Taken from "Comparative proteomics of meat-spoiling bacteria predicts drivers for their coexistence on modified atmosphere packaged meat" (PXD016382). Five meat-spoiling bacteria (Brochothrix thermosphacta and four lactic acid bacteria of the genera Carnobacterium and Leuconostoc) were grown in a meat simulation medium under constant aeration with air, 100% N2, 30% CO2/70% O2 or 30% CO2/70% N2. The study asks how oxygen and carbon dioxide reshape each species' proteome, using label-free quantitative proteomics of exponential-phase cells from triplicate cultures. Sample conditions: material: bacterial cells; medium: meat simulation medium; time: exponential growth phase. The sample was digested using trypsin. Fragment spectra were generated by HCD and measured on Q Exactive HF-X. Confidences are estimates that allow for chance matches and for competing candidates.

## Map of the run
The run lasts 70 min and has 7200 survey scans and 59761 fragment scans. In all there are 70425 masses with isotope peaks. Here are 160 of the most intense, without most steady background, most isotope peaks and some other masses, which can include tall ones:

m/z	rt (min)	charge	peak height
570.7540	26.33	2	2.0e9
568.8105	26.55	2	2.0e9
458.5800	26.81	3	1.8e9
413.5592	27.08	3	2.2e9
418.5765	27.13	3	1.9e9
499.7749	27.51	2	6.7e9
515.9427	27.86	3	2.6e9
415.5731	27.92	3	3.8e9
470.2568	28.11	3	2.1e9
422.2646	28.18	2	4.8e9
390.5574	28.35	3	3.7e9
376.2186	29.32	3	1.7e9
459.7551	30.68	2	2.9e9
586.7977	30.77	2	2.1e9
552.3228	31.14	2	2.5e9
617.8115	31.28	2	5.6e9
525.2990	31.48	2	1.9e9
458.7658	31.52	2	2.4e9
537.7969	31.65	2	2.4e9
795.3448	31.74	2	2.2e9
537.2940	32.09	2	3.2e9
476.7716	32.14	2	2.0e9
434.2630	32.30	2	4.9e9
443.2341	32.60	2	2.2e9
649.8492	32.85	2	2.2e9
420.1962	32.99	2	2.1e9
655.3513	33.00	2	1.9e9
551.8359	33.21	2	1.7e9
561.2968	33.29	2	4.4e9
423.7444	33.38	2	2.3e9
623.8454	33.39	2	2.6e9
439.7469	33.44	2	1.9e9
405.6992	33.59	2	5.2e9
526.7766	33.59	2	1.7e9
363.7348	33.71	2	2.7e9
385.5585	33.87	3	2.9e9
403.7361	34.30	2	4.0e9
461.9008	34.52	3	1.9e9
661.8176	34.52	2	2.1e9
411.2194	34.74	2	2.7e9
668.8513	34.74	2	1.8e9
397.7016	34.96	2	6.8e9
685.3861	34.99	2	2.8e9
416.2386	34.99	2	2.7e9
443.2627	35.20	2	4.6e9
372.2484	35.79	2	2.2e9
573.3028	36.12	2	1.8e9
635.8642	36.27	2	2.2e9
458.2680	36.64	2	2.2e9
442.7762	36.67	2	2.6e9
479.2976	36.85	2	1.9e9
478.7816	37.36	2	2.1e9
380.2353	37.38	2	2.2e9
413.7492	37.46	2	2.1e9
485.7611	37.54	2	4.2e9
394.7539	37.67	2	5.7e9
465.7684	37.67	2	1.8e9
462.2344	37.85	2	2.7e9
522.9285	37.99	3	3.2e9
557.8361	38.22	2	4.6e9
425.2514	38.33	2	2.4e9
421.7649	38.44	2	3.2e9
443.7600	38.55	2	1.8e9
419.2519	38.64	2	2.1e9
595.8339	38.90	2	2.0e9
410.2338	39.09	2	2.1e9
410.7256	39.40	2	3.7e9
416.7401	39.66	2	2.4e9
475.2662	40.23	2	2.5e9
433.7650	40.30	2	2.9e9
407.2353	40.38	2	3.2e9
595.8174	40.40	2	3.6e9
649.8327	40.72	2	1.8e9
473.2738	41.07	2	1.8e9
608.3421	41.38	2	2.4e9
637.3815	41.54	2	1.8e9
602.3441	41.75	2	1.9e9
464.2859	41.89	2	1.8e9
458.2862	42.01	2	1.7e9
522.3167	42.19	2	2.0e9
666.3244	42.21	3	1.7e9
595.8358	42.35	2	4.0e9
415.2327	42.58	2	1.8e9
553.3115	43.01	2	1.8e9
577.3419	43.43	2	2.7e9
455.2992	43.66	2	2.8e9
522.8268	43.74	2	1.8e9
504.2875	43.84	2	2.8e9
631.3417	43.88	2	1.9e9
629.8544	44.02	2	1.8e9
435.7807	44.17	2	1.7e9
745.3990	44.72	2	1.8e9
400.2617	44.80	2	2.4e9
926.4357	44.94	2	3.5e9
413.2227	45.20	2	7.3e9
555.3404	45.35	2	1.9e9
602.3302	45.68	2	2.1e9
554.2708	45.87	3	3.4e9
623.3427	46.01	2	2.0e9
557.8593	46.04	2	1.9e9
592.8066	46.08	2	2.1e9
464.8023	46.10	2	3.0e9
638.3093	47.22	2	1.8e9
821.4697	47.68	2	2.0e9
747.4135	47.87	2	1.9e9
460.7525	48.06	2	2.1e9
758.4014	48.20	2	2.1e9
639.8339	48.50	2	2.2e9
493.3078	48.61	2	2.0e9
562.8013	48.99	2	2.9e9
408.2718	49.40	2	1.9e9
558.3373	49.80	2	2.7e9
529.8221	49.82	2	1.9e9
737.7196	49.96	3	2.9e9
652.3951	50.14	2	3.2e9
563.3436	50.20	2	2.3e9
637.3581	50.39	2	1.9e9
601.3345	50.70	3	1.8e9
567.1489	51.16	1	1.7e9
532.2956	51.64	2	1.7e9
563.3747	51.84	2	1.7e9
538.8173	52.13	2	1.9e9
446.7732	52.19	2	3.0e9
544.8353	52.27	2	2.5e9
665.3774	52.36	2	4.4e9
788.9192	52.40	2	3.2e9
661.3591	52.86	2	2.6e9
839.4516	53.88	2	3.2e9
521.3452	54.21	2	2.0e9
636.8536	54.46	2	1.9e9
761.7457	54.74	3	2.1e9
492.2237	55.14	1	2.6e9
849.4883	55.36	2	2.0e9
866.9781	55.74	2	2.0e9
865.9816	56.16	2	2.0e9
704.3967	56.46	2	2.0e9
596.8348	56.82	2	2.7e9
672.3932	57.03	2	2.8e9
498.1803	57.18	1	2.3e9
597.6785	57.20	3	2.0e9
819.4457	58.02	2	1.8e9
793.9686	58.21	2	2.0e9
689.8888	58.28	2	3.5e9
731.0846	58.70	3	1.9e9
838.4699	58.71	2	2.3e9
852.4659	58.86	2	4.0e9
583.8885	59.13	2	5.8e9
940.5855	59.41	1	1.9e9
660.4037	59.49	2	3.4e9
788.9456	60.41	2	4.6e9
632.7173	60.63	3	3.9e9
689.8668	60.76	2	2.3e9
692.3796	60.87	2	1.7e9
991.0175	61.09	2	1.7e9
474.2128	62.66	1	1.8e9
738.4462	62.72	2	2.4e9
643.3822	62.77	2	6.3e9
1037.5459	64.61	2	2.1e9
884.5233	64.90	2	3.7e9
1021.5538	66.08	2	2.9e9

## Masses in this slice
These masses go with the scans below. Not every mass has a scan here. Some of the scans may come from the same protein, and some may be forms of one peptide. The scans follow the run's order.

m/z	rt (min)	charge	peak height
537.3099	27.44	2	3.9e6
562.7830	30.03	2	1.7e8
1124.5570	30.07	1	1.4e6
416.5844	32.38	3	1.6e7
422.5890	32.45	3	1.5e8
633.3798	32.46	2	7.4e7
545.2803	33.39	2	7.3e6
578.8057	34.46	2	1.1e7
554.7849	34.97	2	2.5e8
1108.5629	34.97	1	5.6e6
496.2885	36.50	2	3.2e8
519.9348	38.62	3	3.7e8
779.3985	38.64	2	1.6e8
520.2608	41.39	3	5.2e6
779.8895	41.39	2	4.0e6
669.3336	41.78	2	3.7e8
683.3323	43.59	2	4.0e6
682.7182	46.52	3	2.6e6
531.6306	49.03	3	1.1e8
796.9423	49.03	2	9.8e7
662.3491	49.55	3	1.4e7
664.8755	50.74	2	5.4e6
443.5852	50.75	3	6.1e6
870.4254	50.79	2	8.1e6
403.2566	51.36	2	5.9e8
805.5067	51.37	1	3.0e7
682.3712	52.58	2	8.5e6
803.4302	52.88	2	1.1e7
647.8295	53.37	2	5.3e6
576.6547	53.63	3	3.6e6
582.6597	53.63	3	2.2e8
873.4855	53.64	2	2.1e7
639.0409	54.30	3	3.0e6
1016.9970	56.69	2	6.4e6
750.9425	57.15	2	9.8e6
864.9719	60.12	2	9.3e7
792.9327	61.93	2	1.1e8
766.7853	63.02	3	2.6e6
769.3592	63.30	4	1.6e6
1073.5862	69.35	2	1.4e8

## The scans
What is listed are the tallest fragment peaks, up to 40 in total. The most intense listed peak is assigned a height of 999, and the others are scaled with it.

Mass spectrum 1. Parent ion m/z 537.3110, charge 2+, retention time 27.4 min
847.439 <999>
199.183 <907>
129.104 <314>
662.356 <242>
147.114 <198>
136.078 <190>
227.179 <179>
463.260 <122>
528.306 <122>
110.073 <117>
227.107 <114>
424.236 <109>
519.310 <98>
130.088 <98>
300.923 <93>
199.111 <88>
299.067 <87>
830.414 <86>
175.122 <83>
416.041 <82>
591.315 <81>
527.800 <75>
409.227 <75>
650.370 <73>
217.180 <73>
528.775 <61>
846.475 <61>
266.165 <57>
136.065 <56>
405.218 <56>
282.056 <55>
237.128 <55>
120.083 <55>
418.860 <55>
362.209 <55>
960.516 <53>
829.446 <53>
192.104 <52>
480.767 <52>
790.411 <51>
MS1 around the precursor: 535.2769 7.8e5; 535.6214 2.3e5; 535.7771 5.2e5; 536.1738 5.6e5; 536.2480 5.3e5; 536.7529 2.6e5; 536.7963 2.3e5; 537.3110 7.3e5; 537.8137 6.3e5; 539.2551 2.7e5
Rank 1: LIGQAQTGTGK, probability 99%
Peak identities: y1-18 at 129.104; y1-17 at 130.088; y1 at 147.114; a2 at 199.183; b2 at 227.179; y4 at 362.209; y5 at 463.260; y10(2+) at 480.767; precursor-18(2+) at 528.306; y6 at 591.315; y7 at 662.356; y8 at 790.411; y9-17 at 830.414; y9 at 847.439; y10 at 960.516

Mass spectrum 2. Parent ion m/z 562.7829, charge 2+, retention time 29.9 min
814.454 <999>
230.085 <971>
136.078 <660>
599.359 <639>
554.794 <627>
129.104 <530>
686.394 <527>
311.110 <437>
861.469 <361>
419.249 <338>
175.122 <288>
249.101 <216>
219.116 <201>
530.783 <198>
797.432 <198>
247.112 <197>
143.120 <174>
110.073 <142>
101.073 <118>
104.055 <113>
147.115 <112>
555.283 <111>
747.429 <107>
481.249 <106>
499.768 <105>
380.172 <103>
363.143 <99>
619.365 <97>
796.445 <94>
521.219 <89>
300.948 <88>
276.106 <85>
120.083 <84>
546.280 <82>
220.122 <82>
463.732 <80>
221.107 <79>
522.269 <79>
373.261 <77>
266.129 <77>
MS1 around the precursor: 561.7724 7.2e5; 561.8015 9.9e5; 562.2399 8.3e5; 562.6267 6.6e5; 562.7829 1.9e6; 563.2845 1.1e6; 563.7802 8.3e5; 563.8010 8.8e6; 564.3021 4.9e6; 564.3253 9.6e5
Rank 1: YM(+15.99)QSPEVVR, probability 99%
Peak identities: Imm-Q at 101.073; Imm-M at 104.055; Imm-Y at 136.078; y1 at 175.122; b2-64 at 247.112; M(+15.99)Q internal at 276.106; b2 at 311.110; y3 at 373.261; y8(2+) at 481.249; precursor-64(2+) at 530.783; y5 at 599.359; y6 at 686.394; y7-18 at 796.445; y7-17 at 797.432; y7 at 814.454

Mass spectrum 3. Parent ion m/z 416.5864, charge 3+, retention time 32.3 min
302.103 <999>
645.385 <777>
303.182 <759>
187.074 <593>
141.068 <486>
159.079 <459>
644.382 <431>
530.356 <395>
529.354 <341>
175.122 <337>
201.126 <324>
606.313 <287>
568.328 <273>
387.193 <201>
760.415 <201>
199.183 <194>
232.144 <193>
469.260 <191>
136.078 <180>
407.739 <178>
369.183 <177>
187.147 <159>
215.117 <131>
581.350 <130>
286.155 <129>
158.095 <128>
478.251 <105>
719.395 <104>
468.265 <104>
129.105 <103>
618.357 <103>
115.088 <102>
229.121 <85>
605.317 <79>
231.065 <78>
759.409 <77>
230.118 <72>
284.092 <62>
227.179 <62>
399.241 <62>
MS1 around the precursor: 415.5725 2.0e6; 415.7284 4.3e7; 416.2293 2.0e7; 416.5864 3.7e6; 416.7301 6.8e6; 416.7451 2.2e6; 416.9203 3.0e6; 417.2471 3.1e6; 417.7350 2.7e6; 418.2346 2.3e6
Rank 1: KNPQIVVGT(-18.01)PGR, probability 85%
Peak identities: y1-17 at 158.095; y1 at 175.122; y2-17 at 215.117; y2 at 232.144; b4 at 468.265; y5 at 469.260; y6 at 568.328; b5 at 581.350

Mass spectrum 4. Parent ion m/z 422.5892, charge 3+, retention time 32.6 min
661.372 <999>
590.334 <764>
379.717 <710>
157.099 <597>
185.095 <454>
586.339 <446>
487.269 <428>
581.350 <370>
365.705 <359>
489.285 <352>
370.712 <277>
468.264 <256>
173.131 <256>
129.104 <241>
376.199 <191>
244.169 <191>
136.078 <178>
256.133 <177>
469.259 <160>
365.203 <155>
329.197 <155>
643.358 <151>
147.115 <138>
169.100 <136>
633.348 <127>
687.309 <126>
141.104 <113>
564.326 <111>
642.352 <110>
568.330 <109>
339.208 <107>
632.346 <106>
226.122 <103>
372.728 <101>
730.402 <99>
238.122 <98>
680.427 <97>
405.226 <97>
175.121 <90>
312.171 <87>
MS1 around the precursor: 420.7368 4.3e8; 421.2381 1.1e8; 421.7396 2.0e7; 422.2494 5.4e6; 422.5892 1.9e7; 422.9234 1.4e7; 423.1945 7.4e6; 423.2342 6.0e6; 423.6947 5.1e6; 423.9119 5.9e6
Relative to scan 3, this peptide measures about 18.01 Da heavier. The peaks in common include scan 3's b4, b5 and y1. Shifted by that mass: scan 3's y5 to 487.269, y6 to 586.339.
Rank 1: KNPQIVVGTPGR, probability 99%
Peak identities: y1 at 175.121; b2-17 at 226.122; GTP-18 internal at 238.122; GTP internal at 256.133; y3-17 at 312.171; y3 at 329.197; PQI internal at 339.208; b4 at 468.264; y5-18 at 469.259; y5 at 487.269; b5-17 at 564.326; y6-18 at 568.330; b5 at 581.350; y6 at 586.339

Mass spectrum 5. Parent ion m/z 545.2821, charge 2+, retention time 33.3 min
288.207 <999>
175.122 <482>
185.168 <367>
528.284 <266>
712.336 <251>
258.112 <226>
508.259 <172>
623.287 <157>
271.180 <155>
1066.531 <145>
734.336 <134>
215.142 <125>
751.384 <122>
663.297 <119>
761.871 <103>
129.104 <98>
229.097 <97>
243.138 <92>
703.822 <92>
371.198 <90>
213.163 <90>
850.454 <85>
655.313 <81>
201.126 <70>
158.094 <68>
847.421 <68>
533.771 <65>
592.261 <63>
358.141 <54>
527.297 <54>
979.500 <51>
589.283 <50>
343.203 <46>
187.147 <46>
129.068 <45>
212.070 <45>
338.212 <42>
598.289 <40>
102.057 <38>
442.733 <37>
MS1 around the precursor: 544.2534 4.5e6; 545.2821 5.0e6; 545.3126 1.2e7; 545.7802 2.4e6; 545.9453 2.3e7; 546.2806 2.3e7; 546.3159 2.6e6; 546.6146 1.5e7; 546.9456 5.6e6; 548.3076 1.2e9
Rank 1: ELLAAC(+57.02)QER, probability 99%
Peak identities: a1 at 102.057; y1-17 at 158.094; y1 at 175.122; a2 at 215.142; b2 at 243.138; b3-18 at 338.212; y4 at 592.261; y5 at 663.297; y6 at 734.336; y7 at 847.421
Likely also present: IVNNESEVKDGFER (3+, m/z 545.95): b2 at 213.163; y4 at 508.259; y5 at 623.287; y6 at 751.384; y7 at 850.454; y8 at 979.500; y9 at 1066.531

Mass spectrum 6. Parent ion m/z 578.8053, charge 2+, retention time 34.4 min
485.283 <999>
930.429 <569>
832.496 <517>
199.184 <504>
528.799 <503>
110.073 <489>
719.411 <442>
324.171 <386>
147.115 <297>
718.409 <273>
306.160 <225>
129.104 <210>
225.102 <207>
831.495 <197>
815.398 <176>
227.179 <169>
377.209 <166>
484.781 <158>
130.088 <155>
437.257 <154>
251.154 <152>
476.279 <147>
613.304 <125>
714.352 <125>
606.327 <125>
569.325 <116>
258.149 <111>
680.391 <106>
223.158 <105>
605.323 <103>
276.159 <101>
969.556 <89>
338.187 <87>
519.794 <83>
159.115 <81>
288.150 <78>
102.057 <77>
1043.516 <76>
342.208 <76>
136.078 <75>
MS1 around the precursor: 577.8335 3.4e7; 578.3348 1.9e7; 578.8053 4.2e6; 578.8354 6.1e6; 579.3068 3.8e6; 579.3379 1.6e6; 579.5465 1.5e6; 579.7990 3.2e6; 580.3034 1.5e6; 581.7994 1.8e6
Rank 1: LLDTTSSTYR, probability 99%
Peak identities: Imm-Y at 136.078; a2 at 199.184; b2 at 227.179; y2 at 338.187; b3 at 342.208; y5 at 613.304; y6 at 714.352; y7 at 815.398; y8 at 930.429; y9 at 1043.516
Likely also present: VSHLIEVTEK (2+, m/z 577.83): y1 at 147.115; y2 at 276.159; b3 at 324.171; y3 at 377.209; b4 at 437.257; y4 at 476.279; y5 at 605.323; y6 at 718.409; y7 at 831.495

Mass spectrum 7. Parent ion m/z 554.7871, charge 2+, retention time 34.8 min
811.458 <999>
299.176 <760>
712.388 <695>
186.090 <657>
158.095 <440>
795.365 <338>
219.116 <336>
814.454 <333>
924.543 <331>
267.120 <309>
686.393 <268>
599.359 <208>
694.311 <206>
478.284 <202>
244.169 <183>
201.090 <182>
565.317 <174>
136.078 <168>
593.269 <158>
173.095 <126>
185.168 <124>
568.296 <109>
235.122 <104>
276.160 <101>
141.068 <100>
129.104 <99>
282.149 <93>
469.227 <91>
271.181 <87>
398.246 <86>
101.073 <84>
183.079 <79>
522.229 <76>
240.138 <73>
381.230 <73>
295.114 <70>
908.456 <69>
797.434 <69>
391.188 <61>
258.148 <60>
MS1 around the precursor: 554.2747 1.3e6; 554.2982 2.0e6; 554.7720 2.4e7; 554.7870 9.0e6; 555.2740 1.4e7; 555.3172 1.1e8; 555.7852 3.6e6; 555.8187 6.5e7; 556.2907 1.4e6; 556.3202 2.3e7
Compared with scan 2, this peptide measures about 15.99 Da lighter. The peaks in common include that scan's y5, y6 and y7. Moved by the same mass: scan 2's b2 to 295.114.
Rank 1: YMQSPEVVR, probability 90%
Peak identities: Imm-Y at 136.078; y1-17 at 158.095; a2 at 267.120; b2 at 295.114; y5 at 599.359; y6 at 686.393; y7 at 814.454

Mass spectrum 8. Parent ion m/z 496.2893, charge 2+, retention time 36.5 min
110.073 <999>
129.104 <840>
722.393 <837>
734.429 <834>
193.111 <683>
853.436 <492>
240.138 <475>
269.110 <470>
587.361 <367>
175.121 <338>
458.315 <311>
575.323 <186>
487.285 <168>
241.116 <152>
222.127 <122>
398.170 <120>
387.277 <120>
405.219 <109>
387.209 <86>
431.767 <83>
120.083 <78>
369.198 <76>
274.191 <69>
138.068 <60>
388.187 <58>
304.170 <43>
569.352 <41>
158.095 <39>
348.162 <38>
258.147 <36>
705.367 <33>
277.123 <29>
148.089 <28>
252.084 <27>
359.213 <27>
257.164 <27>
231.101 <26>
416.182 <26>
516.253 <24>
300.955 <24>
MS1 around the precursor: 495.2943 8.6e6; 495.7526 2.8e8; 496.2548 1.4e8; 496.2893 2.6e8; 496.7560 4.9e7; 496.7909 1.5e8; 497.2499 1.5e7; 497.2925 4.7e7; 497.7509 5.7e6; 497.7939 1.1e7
Rank 1: EKFEALVR, probability 99%
Peak identities: Imm-F at 120.083; y1-17 at 158.095; y1 at 175.121; b2-18 at 240.138; y2-17 at 257.164; b2 at 258.147; y2 at 274.191; FEA internal at 348.162; b3-18 at 387.209; y3 at 387.277; b3 at 405.219; y7(2+) at 431.767; y4 at 458.315; precursor-18(2+) at 487.285; b4-18 at 516.253; y5-18 at 569.352; y5 at 587.361; y6 at 734.429
Likely also present: HMFGITER (2+, m/z 495.75): b2 at 269.110; b3 at 416.182; y5 at 575.323; y6 at 722.393; y7 at 853.436

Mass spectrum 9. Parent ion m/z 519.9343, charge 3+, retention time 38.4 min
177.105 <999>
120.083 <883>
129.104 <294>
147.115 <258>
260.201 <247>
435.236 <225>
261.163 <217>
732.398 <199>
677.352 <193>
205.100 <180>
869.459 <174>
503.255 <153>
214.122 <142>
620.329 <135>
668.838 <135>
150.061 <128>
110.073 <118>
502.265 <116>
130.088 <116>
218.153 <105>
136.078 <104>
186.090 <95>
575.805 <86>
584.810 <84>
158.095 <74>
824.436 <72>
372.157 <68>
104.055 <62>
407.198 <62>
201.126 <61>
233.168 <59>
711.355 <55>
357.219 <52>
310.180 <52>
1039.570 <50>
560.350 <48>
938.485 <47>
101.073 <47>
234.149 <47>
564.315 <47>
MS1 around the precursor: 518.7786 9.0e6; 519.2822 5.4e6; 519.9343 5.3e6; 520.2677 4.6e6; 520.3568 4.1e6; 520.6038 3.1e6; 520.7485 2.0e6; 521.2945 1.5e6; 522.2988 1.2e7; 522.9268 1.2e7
Rank 1: GFNAEGIHGDLTQAK, probability 99%
Peak identities: Imm-Q at 101.073; Imm-H at 110.073; Imm-F at 120.083; y1-18 at 129.104; y1-17 at 130.088; y1 at 147.115; NA-28 internal at 158.095; a2 at 177.105; NA internal at 186.090; y2-17 at 201.126; b2 at 205.100; y2 at 218.153; NAEG internal at 372.157; y8(2+) at 435.236; y5 at 560.350; y11-18(2+) at 575.805; y11(2+) at 584.810; y12(2+) at 620.329; y13-17(2+) at 668.838; y13(2+) at 677.352; y7 at 732.398; y8 at 869.459; y10 at 1039.570

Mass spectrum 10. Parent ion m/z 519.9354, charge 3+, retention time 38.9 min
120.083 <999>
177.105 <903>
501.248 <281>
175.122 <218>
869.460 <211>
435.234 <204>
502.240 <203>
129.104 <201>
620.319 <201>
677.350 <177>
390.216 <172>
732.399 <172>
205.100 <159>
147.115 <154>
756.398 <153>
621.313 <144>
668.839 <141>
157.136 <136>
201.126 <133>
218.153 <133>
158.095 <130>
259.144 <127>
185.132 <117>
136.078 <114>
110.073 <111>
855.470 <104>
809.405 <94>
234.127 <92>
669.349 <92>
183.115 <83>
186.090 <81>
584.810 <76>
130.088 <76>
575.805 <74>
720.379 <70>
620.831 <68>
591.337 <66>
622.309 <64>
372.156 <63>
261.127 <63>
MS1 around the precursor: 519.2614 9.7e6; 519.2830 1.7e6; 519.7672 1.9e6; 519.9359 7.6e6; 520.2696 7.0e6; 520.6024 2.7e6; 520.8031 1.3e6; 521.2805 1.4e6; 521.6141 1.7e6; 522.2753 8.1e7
The same precursor as scan 9 and at about the same time. Shared peaks include scan 9's b2, y1, y2, y7, y8, y8(2+), y11(2+) and y13(2+).
Rank 1: GFNAEGIHGDLTQAK, probability 99%
Peak identities: Imm-H at 110.073; Imm-F at 120.083; y1-18 at 129.104; y1-17 at 130.088; y1 at 147.115; NA-28 internal at 158.095; a2 at 177.105; NA internal at 186.090; y2-17 at 201.126; b2 at 205.100; y2 at 218.153; NAEG internal at 372.156; y8(2+) at 435.234; y11-18(2+) at 575.805; y11(2+) at 584.810; y13-17(2+) at 668.839; y13(2+) at 677.350; y7 at 732.399; y8 at 869.460

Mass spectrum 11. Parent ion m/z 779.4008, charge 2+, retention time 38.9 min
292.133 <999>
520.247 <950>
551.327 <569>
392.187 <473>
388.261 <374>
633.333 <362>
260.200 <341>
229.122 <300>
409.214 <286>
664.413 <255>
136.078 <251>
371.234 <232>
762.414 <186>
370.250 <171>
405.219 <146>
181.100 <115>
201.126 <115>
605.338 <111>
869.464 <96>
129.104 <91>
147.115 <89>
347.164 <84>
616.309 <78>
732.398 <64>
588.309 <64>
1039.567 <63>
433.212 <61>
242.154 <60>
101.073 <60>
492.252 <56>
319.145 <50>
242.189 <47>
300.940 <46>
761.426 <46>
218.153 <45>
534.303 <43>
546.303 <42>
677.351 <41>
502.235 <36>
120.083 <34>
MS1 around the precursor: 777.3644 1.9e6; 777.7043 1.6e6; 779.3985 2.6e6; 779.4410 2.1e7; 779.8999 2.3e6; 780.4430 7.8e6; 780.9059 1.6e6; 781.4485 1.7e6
Same neutral mass as scan 10, in a different charge state and at about the same time. Recurring here: that scan's y1, y2, y7, y8 and y13(2+).
Rank 1: GFNAEGIHGDLTQAK, probability 90%
Peak identities: Imm-Q at 101.073; Imm-F at 120.083; y1-18 at 129.104; y1 at 147.115; y2-17 at 201.126; y2 at 218.153; b3 at 319.145; b9-18(2+) at 433.212; y13(2+) at 677.351; y7 at 732.398; y8 at 869.464; y10 at 1039.567

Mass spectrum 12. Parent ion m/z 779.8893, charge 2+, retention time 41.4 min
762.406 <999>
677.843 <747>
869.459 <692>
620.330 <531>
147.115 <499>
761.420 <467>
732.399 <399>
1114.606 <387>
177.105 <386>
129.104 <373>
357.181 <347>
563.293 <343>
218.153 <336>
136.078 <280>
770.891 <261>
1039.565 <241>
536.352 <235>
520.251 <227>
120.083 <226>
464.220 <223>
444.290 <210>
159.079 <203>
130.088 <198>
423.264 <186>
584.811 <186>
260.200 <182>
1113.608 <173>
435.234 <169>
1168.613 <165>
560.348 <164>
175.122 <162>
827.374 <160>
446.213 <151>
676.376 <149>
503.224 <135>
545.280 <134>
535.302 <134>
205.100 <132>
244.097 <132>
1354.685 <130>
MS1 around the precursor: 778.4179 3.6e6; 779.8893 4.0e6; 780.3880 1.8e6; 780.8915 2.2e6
Against scan 11, this peptide measures about 0.98 Da heavier. Recurring here: scan 11's y1, y2, y7, y8 and y10. Shifted by that mass, divided by the ion's charge: that scan's y13(2+) to 677.843.
Rank 1: GFN(+0.98)AEGIHGDLTQAK, probability 99%
Peak identities: Imm-F at 120.083; y1-18 at 129.104; y1-17 at 130.088; y1 at 147.115; a2 at 177.105; b2 at 205.100; y2 at 218.153; y8(2+) at 435.234; y5 at 560.348; y11(2+) at 584.811; y12(2+) at 620.330; y13(2+) at 677.843; y7 at 732.399; precursor-18(2+) at 770.891; b8 at 827.374; y8 at 869.459; y10 at 1039.565; y11 at 1168.613; y13 at 1354.685

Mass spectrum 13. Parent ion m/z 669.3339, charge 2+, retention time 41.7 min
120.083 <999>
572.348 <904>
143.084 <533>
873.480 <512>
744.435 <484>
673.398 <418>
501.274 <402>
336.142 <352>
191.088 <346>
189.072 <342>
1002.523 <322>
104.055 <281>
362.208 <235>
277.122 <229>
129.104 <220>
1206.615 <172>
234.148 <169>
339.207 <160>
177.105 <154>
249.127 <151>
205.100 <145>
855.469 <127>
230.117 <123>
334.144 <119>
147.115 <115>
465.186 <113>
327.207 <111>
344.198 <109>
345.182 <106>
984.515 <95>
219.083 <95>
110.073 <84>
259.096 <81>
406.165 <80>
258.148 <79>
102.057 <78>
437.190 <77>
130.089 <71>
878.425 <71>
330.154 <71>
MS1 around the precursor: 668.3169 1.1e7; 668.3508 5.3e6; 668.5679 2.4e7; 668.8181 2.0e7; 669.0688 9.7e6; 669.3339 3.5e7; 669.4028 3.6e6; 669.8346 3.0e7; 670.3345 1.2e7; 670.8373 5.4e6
Rank 1: MGFEEATPIQSK, probability 99%
Peak identities: Imm-E at 102.057; Imm-M at 104.055; Imm-F at 120.083; y1-18 at 129.104; y1-17 at 130.089; y1 at 147.115; GF-28 internal at 177.105; b2 at 189.072; GF internal at 205.100; y2 at 234.148; FE-28 internal at 249.127; EE internal at 259.096; FE internal at 277.122; GFE internal at 334.144; b3 at 336.142; PIQ internal at 339.207; y3-18 at 344.198; y3-17 at 345.182; y3 at 362.208; FEE internal at 406.165; a4 at 437.190; b4 at 465.186; y5 at 572.348; y6 at 673.398; y7 at 744.435; y8-18 at 855.469; y8 at 873.480; y9-18 at 984.515; y9 at 1002.523; y11 at 1206.615

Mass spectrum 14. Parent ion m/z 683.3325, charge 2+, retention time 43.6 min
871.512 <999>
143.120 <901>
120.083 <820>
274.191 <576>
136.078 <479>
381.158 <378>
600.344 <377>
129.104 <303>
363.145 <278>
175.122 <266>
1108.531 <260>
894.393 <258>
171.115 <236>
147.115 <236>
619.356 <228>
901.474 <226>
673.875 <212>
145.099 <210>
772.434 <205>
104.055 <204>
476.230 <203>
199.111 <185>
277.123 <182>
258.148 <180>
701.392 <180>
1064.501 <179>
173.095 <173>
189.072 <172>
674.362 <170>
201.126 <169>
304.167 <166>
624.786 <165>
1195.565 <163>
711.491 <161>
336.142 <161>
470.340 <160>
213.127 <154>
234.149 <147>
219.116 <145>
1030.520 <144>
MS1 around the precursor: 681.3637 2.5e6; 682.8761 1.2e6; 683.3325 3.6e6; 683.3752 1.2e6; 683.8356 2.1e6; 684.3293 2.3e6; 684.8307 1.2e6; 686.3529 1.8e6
Rank 1: MGFEEATPIQS(+27.99)K, probability 40%
Peak identities: Imm-M at 104.055; Imm-F at 120.083; y1-18 at 129.104; y1 at 147.115; b2 at 189.072; b3 at 336.142; y5 at 600.344; y6 at 701.392; y7 at 772.434; y8 at 901.474; y9 at 1030.520

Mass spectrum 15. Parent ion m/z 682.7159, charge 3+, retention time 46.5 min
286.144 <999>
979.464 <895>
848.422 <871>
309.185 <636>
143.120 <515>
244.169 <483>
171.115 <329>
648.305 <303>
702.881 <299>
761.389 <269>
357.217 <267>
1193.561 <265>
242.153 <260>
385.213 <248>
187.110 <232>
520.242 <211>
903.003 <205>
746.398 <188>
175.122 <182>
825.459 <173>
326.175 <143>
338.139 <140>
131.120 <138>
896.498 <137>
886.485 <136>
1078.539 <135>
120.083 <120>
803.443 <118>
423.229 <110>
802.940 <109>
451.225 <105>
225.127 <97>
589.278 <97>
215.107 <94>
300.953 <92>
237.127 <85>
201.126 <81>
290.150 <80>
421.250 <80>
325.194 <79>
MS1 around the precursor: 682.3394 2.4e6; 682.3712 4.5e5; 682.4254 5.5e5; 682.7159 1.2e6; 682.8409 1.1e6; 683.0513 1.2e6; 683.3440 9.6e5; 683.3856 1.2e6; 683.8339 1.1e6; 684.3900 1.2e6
Rank 1: LQTVISPGQHVALLGENNR, probability 90%
Peak identities: y1 at 175.122; b2-17 at 225.127; b2 at 242.153; b3-18 at 325.194; b3-17 at 326.175; y5 at 589.278; y13(2+) at 702.881; y14(2+) at 746.398; y15(2+) at 802.940; y15(2+) iso1 at 803.443; y8 at 886.485; y17(2+) at 903.003
Likely also present: GIDVMSLQTEDR (2+, m/z 682.34): b2 at 171.115; b3 at 286.144; y2 at 290.150; b4 at 385.213; y4 at 520.242; y5 at 648.305; y6 at 761.389; y7 at 848.422; y8 at 979.464; y9 at 1078.539; y10 at 1193.561

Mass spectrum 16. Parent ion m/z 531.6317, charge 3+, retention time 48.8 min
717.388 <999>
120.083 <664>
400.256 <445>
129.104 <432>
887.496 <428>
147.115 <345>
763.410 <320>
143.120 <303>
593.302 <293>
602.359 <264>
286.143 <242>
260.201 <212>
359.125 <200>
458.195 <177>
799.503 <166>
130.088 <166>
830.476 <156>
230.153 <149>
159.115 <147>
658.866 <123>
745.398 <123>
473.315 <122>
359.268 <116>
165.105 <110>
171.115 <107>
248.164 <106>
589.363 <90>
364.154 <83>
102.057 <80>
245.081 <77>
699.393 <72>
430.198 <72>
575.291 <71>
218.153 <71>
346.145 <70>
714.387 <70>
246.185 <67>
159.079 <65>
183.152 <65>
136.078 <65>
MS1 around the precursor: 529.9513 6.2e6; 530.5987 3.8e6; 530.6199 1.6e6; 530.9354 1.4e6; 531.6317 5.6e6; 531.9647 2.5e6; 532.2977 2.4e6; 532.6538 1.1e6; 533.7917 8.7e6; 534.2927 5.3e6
Rank 1: TKFSELGLDENVLK, probability 99%
Peak identities: Imm-E at 102.057; Imm-F at 120.083; y1-18 at 129.104; y1-17 at 130.088; LG-28 internal at 143.120; y1 at 147.115; LG internal at 171.115; b2 at 230.153; DE internal at 245.081; y2 at 260.201; GLD internal at 286.143; FSE-18 internal at 346.145; DEN internal at 359.125; y3 at 359.268; FSE internal at 364.154; DENV internal at 458.195; y4 at 473.315; b5-18 at 575.291; b5 at 593.302; y5 at 602.359; y6 at 717.388; b7-18 at 745.398; b7 at 763.410; y7 at 830.476; y8 at 887.496

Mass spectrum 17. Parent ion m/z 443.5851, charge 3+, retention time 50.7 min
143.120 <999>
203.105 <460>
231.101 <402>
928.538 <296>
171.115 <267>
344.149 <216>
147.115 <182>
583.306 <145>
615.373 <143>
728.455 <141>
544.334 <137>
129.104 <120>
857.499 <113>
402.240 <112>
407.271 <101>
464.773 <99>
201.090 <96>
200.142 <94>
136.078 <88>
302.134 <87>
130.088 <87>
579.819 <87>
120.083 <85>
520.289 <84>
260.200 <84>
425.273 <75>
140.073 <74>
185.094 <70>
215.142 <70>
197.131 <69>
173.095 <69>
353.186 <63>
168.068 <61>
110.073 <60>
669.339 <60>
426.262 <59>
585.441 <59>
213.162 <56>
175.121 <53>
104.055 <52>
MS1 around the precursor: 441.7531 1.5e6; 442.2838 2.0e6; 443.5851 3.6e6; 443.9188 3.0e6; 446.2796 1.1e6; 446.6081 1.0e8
Rank 1: AVTEAELAHFLK, probability 99%
Peak identities: Imm-H at 110.073; Imm-F at 120.083; y1-18 at 129.104; y1-17 at 130.088; a2 at 143.120; y1 at 147.115; b2 at 171.115; EA-28 internal at 173.095; EA internal at 201.090; TE-28 internal at 203.105; TE internal at 231.101; y2 at 260.200; y3 at 407.271; y8(2+) at 464.773; y9-18(2+) at 520.289; y4 at 544.334; y10(2+) at 579.819; y5 at 615.373; y6 at 728.455; y7 at 857.499; y8 at 928.538

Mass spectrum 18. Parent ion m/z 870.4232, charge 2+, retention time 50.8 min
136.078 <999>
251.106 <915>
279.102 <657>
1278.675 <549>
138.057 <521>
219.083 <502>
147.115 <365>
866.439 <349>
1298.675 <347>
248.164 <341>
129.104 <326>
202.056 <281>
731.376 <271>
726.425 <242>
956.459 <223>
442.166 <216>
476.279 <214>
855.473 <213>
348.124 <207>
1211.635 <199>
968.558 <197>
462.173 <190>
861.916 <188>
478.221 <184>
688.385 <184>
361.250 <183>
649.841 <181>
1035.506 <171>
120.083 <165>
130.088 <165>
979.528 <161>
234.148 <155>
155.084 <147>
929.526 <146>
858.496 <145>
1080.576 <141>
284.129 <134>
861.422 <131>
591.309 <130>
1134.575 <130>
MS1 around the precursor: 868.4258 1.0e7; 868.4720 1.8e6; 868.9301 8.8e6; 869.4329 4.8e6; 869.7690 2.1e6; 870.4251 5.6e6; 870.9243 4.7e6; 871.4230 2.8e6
Rank 1: DYYSDQLEHLDLTK, probability 99%
Peak identities: y1-18 at 129.104; y1-17 at 130.088; Imm-Y at 136.078; y1 at 147.115; y2 at 248.164; a2 at 251.106; b2 at 279.102; y3 at 361.250; b3 at 442.166; y4 at 476.279; y11(2+) at 649.841; y6 at 726.425; y12(2+) at 731.376; y7 at 855.473; precursor-18(2+) at 861.422; precursor-17(2+) at 861.916; y8 at 968.558; y10 at 1211.635; y11 at 1298.675
Likely also present: AM(+15.99)ENPTTIFQIEDSK (2+, m/z 870.42): b2 at 219.083; y2 at 234.148; b4 at 462.173; y4 at 478.221; y5 at 591.309; y7 at 866.439; y8 at 979.528; y9 at 1080.576; y11 at 1278.675

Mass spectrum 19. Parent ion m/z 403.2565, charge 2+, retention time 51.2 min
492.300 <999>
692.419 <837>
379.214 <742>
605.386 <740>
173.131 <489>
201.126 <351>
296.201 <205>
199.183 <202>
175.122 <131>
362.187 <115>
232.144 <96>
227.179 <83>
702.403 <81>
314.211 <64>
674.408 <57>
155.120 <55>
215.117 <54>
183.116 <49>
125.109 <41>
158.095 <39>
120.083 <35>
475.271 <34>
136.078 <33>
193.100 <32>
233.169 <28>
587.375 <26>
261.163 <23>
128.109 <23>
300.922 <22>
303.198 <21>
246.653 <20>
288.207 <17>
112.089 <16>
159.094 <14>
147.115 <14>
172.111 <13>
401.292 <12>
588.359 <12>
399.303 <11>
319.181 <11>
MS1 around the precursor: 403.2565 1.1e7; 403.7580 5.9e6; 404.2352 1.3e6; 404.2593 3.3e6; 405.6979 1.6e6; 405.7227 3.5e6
Rank 1: LSIIFGR, probability 99%
Peak identities: Imm-R-17 at 112.089; Imm-F at 120.083; y1-17 at 158.095; a2 at 173.131; y1 at 175.122; b2-18 at 183.116; II-28 internal at 199.183; b2 at 201.126; y2-17 at 215.117; II internal at 227.179; y2 at 232.144; IF-28 internal at 233.169; y4(2+) at 246.653; IF internal at 261.163; b3-18 at 296.201; y5(2+) at 303.198; b3 at 314.211; y3-17 at 362.187; y3 at 379.214; y4-17 at 475.271; y4 at 492.300; y5-17 at 588.359; y5 at 605.386; y6-18 at 674.408; y6 at 692.419

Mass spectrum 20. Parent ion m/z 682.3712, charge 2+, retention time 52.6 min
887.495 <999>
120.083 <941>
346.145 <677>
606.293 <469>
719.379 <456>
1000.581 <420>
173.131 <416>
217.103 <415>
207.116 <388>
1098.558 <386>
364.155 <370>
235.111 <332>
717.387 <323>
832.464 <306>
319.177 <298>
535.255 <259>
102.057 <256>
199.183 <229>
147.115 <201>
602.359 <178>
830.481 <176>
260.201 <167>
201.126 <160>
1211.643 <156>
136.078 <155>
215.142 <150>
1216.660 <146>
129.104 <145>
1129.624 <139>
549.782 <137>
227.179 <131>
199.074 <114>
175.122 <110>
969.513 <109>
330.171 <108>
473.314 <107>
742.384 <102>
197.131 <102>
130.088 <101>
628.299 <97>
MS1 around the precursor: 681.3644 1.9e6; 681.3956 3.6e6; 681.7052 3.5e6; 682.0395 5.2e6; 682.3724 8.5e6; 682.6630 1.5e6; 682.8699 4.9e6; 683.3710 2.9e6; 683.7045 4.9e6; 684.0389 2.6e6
Compared with scan 16, this peptide measures about 229.15 Da lighter. The peaks in common include that scan's y1, y2, y4, y5, y6, y7 and y8. Shifted by that mass: scan 16's b5 to 364.155 (b3 here).
Rank 1: FSELGLDENVLK, probability 99%
Peak identities: Imm-E at 102.057; Imm-F at 120.083; y1-18 at 129.104; y1-17 at 130.088; y1 at 147.115; a2 at 207.116; b2-18 at 217.103; b2 at 235.111; y2 at 260.201; SEL internal at 330.171; b3-18 at 346.145; b3 at 364.155; y4 at 473.314; y5 at 602.359; y6 at 717.387; y7 at 830.481; y8 at 887.495; y9 at 1000.581; y10 at 1129.624; y11 at 1216.660

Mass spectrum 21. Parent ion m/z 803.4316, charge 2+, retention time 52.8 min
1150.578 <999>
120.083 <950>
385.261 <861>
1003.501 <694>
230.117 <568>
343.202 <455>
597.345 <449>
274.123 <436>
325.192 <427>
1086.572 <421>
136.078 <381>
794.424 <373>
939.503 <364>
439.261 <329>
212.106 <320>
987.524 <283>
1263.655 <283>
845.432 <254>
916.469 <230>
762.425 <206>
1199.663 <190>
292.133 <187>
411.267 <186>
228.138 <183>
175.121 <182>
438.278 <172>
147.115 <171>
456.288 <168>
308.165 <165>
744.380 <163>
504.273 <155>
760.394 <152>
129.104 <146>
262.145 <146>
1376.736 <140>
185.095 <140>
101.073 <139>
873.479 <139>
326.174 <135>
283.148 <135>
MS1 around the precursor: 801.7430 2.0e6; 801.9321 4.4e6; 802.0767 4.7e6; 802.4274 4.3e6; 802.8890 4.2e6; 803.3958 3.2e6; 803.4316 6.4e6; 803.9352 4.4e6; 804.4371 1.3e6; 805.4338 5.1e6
Rank 1: QTLLFSATM(+15.99)PDPIR, probability 99%
Peak identities: a1 at 101.073; Imm-F at 120.083; y1 at 175.121; b2-18 at 212.106; b2 at 230.117; b3-18 at 325.192; b3-17 at 326.174; b3 at 343.202; y3 at 385.261; b4-18 at 438.278; b4-17 at 439.261; b4 at 456.288; y5 at 597.345; y6 at 744.380; precursor-18(2+) at 794.424; y7 at 845.432; y8 at 916.469; y9-64 at 939.503; y9 at 1003.501; y10-64 at 1086.572; y10 at 1150.578; y11-64 at 1199.663; y11 at 1263.655; y12 at 1376.736

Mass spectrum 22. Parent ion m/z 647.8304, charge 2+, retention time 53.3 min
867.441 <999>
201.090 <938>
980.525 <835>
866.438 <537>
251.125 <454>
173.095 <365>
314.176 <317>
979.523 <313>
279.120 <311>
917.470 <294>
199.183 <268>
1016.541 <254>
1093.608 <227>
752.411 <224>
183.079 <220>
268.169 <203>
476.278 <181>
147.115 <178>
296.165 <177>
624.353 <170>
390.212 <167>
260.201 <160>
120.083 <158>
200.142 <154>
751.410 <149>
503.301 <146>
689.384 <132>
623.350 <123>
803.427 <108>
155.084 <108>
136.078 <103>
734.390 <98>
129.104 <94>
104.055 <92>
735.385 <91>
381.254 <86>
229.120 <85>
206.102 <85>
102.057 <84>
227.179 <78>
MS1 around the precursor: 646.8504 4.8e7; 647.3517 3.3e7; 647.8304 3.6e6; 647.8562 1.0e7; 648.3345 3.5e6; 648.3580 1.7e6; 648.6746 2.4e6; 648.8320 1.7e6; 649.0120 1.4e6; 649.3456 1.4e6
Rank 1: MFVNNWLSQR, probability 99%
Peak identities: Imm-M at 104.055; Imm-F at 120.083; a2 at 251.125; b2 at 279.120; y3 at 390.212; y4 at 503.301; y5 at 689.384; y6 at 803.427; y7 at 917.470; y8 at 1016.541
Likely also present: EAIIDQFSELK (2+, m/z 646.85): y1 at 147.115; b2 at 201.090; y2 at 260.201; b3 at 314.176; y4 at 476.278; y5 at 623.350; y6 at 751.410; y7 at 866.438; y8 at 979.523

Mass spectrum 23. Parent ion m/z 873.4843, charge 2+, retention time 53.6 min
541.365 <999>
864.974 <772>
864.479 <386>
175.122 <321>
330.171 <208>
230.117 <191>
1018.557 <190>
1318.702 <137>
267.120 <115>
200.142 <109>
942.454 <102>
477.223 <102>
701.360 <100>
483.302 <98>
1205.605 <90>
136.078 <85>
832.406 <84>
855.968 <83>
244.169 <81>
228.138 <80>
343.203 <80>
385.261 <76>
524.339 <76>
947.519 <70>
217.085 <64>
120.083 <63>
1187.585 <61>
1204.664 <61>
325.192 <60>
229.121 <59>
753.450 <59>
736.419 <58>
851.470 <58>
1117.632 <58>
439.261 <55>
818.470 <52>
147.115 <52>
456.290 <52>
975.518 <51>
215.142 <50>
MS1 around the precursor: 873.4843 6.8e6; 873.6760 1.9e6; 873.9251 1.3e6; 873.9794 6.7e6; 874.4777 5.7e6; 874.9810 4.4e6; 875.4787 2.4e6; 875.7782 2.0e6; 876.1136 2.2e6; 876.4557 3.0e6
Relative to scan 21, this peptide measures about 140.11 Da heavier. Shared peaks include that scan's b2, b3, b4 and y1.
Rank 1: QTLLFSATMPDPIRR, probability 90%
Peak identities: Imm-F at 120.083; y1 at 175.122; TL internal at 215.142; b2 at 230.117; b3-18 at 325.192; b3 at 343.203; b4-17 at 439.261; b4 at 456.290; y4-17 at 524.339; y4 at 541.365; y6-17 at 736.419; y6 at 753.450; precursor-18(2+) at 864.479; precursor-17(2+) at 864.974; b9-18 at 975.518; b11-18 at 1187.585; b11 at 1205.605

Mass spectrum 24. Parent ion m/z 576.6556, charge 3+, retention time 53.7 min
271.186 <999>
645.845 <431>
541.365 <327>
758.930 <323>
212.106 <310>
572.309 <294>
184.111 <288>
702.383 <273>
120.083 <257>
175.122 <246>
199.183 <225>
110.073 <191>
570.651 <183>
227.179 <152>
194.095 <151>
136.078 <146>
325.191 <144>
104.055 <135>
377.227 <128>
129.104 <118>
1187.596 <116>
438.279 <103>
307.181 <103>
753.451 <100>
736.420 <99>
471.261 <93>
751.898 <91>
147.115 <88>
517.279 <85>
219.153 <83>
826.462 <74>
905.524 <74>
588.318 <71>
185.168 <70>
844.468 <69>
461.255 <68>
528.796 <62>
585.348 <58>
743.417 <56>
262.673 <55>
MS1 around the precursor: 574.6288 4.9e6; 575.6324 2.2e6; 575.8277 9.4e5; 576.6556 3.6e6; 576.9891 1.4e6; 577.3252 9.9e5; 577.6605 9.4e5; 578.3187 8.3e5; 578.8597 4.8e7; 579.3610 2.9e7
Compared with scan 23, the neutral mass is about 18.01 Da lighter. Shared peaks include scan 23's y1, y4 and y6. Moved by the same mass: scan 23's b2 to 212.106, b3 to 325.191, b4 to 438.279, b11 to 1187.596.
Rank 1: QT(-18.01)LLFSATMPDPIRR, probability 90%
Peak identities: Imm-M at 104.055; Imm-F at 120.083; y1 at 175.122; a2 at 184.111; b2-18 at 194.095; LL-28 internal at 199.183; b2 at 212.106; LL internal at 227.179; y4-17(2+) at 262.673; y4(2+) at 271.186; b3-18 at 307.181; b3 at 325.191; y6(2+) at 377.227; b4 at 438.279; y9(2+) at 528.796; y4 at 541.365; precursor-18(3+) at 570.651; y10(2+) at 572.309; b5 at 585.348; y11(2+) at 645.845; y12(2+) at 702.383; y6-17 at 736.420; b7 at 743.417; y6 at 753.451; y13(2+) at 758.930; b8-18 at 826.462; b8 at 844.468; b11 at 1187.596

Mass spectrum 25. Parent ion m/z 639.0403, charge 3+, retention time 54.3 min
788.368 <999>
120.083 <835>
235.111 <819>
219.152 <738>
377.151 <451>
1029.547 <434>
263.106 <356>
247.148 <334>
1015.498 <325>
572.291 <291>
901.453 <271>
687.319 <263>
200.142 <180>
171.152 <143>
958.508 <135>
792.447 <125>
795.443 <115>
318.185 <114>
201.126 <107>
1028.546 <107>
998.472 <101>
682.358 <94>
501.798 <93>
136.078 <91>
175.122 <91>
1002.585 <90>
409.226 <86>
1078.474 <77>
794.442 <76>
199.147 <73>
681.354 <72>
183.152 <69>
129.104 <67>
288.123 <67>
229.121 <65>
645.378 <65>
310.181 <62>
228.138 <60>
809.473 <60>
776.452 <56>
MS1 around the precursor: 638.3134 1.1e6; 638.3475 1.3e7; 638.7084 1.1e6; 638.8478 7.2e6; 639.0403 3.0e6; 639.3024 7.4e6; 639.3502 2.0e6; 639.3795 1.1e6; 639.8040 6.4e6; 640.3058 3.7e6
Rank 1: VADKLGSAGLPLFQTQLR isolated at M+1, probability 60%
Peak identities: Imm-F at 120.083; y1 at 175.122; y8(2+) at 501.798; y5 at 645.378; y6 at 792.447; y8 at 1002.585

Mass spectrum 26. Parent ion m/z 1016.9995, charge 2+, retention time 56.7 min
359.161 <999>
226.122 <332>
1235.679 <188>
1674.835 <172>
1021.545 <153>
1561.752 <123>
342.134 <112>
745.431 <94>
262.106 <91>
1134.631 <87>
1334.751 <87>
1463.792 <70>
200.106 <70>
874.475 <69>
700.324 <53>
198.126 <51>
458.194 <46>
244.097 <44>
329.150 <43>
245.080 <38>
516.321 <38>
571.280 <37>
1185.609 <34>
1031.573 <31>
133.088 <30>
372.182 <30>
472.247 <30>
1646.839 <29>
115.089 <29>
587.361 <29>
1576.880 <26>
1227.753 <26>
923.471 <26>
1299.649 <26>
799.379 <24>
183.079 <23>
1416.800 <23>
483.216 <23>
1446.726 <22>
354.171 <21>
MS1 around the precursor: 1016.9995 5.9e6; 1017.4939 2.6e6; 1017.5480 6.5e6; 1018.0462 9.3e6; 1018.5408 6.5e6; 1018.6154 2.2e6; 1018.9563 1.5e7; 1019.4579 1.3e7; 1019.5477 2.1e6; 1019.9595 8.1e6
Rank 1: GLDISNVSHVYNFDIPQD, probability 90%
Peak identities: PQ-28 internal at 198.126; PQ internal at 226.122; y2-18 at 244.097; y2-17 at 245.080; y2 at 262.106; y3-17 at 342.134; y3 at 359.161; y4 at 472.247; b9 at 923.471; b11 at 1185.609; b12 at 1299.649; b13 at 1446.726; b14 at 1561.752; a15 at 1646.839; b15 at 1674.835

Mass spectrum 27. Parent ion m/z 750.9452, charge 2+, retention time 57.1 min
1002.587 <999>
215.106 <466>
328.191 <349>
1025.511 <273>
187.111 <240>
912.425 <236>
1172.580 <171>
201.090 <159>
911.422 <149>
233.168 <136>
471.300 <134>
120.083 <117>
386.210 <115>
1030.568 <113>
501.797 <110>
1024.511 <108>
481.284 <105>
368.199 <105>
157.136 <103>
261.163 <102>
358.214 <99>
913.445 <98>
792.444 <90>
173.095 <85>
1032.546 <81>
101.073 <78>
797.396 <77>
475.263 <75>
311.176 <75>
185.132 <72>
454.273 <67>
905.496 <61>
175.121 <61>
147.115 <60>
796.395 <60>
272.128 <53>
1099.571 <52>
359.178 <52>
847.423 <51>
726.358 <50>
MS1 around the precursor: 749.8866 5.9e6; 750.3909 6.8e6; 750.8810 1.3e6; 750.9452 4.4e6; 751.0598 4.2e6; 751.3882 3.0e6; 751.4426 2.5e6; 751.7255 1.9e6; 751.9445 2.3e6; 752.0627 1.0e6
Rank 1: LGSAGLPLFQTQLR, probability 90%
Peak identities: Imm-Q at 101.073; Imm-F at 120.083; y1 at 175.121; b4-18 at 311.176; a5 at 358.214; b5-18 at 368.199; b5 at 386.210; LPLF internal at 471.300; b6-18 at 481.284; y8(2+) at 501.797; y6 at 792.444; y8 at 1002.587

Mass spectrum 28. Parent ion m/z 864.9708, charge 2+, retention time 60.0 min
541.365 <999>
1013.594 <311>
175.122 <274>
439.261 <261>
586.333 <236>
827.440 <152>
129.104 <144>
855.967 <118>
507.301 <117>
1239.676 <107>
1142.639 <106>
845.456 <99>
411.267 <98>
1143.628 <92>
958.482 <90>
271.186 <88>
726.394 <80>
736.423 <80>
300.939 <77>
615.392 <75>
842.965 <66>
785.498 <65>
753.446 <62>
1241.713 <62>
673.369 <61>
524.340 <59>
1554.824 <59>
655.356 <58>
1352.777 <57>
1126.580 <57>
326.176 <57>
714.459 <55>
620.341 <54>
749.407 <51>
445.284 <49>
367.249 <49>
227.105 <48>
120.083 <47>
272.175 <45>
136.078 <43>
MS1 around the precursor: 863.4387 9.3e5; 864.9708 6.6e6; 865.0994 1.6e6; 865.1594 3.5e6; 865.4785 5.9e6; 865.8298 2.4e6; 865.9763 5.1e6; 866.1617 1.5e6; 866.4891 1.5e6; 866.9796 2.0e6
Relative to scan 23, this peptide measures about 17.03 Da lighter. Recurring here: that scan's y1, y4 and y6. Moved by the same mass: that scan's b3 to 326.176, b4 to 439.261.
Rank 1: (-17.03)-QTLLFSATMPDPIRR, probability 99%
Peak identities: Imm-F at 120.083; y1 at 175.122; b3 at 326.176; PIR internal at 367.249; a4 at 411.267; b4 at 439.261; y4-17 at 524.340; y4 at 541.365; b5 at 586.333; b6-18 at 655.356; b6 at 673.369; b7-18 at 726.394; y6-17 at 736.423; y6 at 753.446; b8-18 at 827.440; b8 at 845.456; precursor-18(2+) at 855.967; b9-18 at 958.482; y10-17 at 1126.580; b14 at 1554.824

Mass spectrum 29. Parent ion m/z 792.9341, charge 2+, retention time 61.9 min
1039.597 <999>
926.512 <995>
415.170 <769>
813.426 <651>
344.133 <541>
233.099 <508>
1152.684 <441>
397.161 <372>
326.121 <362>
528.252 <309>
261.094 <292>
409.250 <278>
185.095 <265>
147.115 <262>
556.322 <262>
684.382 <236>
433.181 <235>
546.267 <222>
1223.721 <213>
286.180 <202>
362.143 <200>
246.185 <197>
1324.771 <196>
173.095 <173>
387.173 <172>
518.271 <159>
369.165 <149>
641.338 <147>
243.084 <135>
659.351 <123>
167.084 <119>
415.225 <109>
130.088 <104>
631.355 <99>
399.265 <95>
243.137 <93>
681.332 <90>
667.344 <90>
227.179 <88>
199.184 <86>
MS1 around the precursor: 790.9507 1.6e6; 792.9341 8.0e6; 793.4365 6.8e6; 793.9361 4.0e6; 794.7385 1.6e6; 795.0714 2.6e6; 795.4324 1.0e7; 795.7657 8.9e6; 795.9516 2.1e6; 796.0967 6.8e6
Rank 1: EMTALLIEQFYVK, probability 99%
Peak identities: y1-17 at 130.088; y1 at 147.115; TA internal at 173.095; LL-28 internal at 199.184; LL internal at 227.179; a2 at 233.099; b2-18 at 243.084; IE internal at 243.137; y2 at 246.185; b2 at 261.094; TAL internal at 286.180; b3-18 at 344.133; b3 at 362.143; TALL internal at 399.265; y3 at 409.250; b4-18 at 415.170; b4 at 433.181; a5 at 518.271; b5-18 at 528.252; b5 at 546.267; y4 at 556.322; a6 at 631.355; b6-18 at 641.338; b6 at 659.351; y5 at 684.382; y6 at 813.426; y7 at 926.512; y8 at 1039.597; y9 at 1152.684; y10 at 1223.721; y11 at 1324.771

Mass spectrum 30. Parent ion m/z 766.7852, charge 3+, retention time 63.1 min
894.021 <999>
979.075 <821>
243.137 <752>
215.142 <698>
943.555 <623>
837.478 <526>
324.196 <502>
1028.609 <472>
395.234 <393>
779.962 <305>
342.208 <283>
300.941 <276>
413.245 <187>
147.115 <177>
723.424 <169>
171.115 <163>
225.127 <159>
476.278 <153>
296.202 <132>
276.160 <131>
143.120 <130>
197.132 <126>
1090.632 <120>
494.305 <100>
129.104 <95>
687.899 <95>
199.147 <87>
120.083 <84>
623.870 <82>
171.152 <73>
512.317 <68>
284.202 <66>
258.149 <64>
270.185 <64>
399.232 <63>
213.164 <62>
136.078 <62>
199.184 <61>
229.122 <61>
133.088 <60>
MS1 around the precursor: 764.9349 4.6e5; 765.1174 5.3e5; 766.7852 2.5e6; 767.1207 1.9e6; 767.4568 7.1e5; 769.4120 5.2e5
Rank 1: ELVAVLDLAQRPALSFVSLEK, probability 99%
Peak identities: Imm-F at 120.083; y1-18 at 129.104; VA-28 internal at 143.120; y1 at 147.115; VA internal at 171.115; LV internal at 213.164; a2 at 215.142; b2-18 at 225.127; LD internal at 229.122; b2 at 243.137; y2-18 at 258.149; VAV internal at 270.185; y2 at 276.160; LVA internal at 284.202; b3-18 at 324.196; b3 at 342.208; b4-18 at 395.234; AVLD internal at 399.232; b4 at 413.245; y4 at 476.278; b5-18 at 494.305; b5 at 512.317; y11(2+) at 623.870; y12(2+) at 687.899; y13(2+) at 723.424; y14(2+) at 779.962; y15(2+) at 837.478; y16(2+) at 894.021; y17(2+) at 943.555; y18(2+) at 979.075; y19(2+) at 1028.609; y10 at 1090.632

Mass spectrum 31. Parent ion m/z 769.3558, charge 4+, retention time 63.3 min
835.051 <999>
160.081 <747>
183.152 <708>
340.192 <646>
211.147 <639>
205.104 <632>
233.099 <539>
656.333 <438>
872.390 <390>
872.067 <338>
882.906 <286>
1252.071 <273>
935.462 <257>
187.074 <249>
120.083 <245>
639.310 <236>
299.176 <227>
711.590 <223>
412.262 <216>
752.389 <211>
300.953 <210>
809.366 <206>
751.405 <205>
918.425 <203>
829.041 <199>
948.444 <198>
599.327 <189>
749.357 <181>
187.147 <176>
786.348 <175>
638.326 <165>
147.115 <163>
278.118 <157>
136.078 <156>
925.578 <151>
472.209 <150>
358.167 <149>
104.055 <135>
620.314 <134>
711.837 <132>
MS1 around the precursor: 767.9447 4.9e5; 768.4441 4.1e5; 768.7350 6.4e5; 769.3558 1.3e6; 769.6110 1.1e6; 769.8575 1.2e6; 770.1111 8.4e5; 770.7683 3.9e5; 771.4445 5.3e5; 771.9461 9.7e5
Rank 1: unknown

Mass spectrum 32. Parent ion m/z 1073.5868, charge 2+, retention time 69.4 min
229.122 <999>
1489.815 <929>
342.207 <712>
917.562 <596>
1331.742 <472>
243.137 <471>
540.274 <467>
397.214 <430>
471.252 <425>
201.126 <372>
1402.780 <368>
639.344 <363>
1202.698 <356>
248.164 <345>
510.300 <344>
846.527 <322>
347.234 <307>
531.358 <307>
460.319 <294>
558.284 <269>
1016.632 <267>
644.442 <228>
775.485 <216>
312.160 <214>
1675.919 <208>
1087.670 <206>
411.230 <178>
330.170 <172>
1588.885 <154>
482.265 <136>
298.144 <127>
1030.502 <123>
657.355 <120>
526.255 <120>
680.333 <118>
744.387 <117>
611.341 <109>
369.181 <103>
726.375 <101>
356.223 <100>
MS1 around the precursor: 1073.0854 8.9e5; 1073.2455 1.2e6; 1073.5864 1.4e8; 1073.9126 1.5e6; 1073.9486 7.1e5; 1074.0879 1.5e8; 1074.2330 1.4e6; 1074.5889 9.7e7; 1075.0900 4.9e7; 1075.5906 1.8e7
Rank 1: DLLESVSAEDAVAAMLALVTK, probability 99%
Peak identities: a2 at 201.126; b2 at 229.122; LE internal at 243.137; y2 at 248.164; LES-18 internal at 312.160; LES internal at 330.170; b3 at 342.207; y3 at 347.234; LLE internal at 356.223; y4 at 460.319; b4 at 471.252; y5 at 531.358; b5-18 at 540.274; b5 at 558.284; b6-18 at 639.344; y6 at 644.442; b6 at 657.355; b7-18 at 726.375; b7 at 744.387; y7 at 775.485; y8 at 846.527; y9 at 917.562; y10 at 1016.632; y11 at 1087.670; y12 at 1202.698; y13 at 1331.742; y14 at 1402.780; y15 at 1489.815; y16 at 1588.885; y17 at 1675.919

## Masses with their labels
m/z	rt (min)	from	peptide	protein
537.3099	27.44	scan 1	LIGQAQTGTGK	cshA
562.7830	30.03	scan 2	YM(+15.99)QSPEVVR	cshA
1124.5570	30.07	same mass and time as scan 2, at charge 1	YM(+15.99)QSPEVVR	cshA
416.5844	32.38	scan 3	KNPQIVVGT(-18.01)PGR	cshA
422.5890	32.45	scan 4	KNPQIVVGTPGR	cshA
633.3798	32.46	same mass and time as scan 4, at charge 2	KNPQIVVGTPGR	cshA
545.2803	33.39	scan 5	ELLAAC(+57.02)QER	menE
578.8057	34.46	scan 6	LLDTTSSTYR	menE
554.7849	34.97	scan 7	YMQSPEVVR	cshA
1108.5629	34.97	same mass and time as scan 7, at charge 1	YMQSPEVVR	cshA
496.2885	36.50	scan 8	EKFEALVR	cshA
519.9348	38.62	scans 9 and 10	GFNAEGIHGDLTQAK	cshA
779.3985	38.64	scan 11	GFNAEGIHGDLTQAK	cshA
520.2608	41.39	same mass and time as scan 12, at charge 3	GFN(+0.98)AEGIHGDLTQAK	cshA
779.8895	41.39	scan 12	GFN(+0.98)AEGIHGDLTQAK	cshA
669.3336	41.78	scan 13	MGFEEATPIQSK	cshA
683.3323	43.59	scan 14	MGFEEATPIQS(+27.99)K (only a guess)	cshA, if the peptide is right
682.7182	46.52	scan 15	LQTVISPGQHVALLGENNR	menE
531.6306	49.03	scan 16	TKFSELGLDENVLK	cshA
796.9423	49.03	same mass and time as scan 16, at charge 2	TKFSELGLDENVLK	cshA
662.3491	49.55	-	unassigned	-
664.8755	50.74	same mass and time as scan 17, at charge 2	AVTEAELAHFLK	menE
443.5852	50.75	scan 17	AVTEAELAHFLK	menE
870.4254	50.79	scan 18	DYYSDQLEHLDLTK	hydroxyethylthiazole kinase (A0A2X0RWJ1)
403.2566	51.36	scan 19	LSIIFGR	cshA
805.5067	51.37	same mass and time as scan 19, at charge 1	LSIIFGR	cshA
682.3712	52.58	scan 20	FSELGLDENVLK	cshA
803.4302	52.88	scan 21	QTLLFSATM(+15.99)PDPIR	cshA
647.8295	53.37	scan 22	MFVNNWLSQR	menE
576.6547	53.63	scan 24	QT(-18.01)LLFSATMPDPIRR	cshA
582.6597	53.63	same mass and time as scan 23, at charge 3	QTLLFSATMPDPIRR	cshA
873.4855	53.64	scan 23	QTLLFSATMPDPIRR	cshA
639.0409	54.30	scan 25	VADKLGSAGLPLFQTQLR isolated at M+1 (uncertain)	menE, if the peptide is right
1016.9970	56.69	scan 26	GLDISNVSHVYNFDIPQD	cshA
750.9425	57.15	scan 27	LGSAGLPLFQTQLR	menE
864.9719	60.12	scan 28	(-17.03)-QTLLFSATMPDPIRR	cshA
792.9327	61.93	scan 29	EMTALLIEQFYVK	cshA
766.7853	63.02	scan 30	ELVAVLDLAQRPALSFVSLEK	menE
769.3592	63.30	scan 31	unassigned	-
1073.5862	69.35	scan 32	DLLESVSAEDAVAAMLALVTK	cshA

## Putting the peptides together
- Scans 1, 2, 3, 4, 7, 8, 9, 10, 11, 12, 13, 16, 19, 20, 21, 23, 24, 26, 28, 29 and 32: 14 peptides of DEAD-box ATP-dependent RNA helicase CshA (cshA, A0A2X0QDV6). These scans cover residues 2-15, 20-31, 42-52, 119-130, 177-191, 196-204, 209-221, 226-233, 242-248, 264-278, 303-320 and 404-424 of its 516 residues. Scan 14 may belong here too.
- Scans 5, 6, 15, 17, 22, 27 and 30: 7 peptides of 2-succinylbenzoate--CoA ligase (menE, A0A291KHQ6). These scans cover residues 1-10, 43-61, 109-129, 246-255, 273-281, 310-323 and 433-444 of its 478 residues. Scan 25 may belong here too.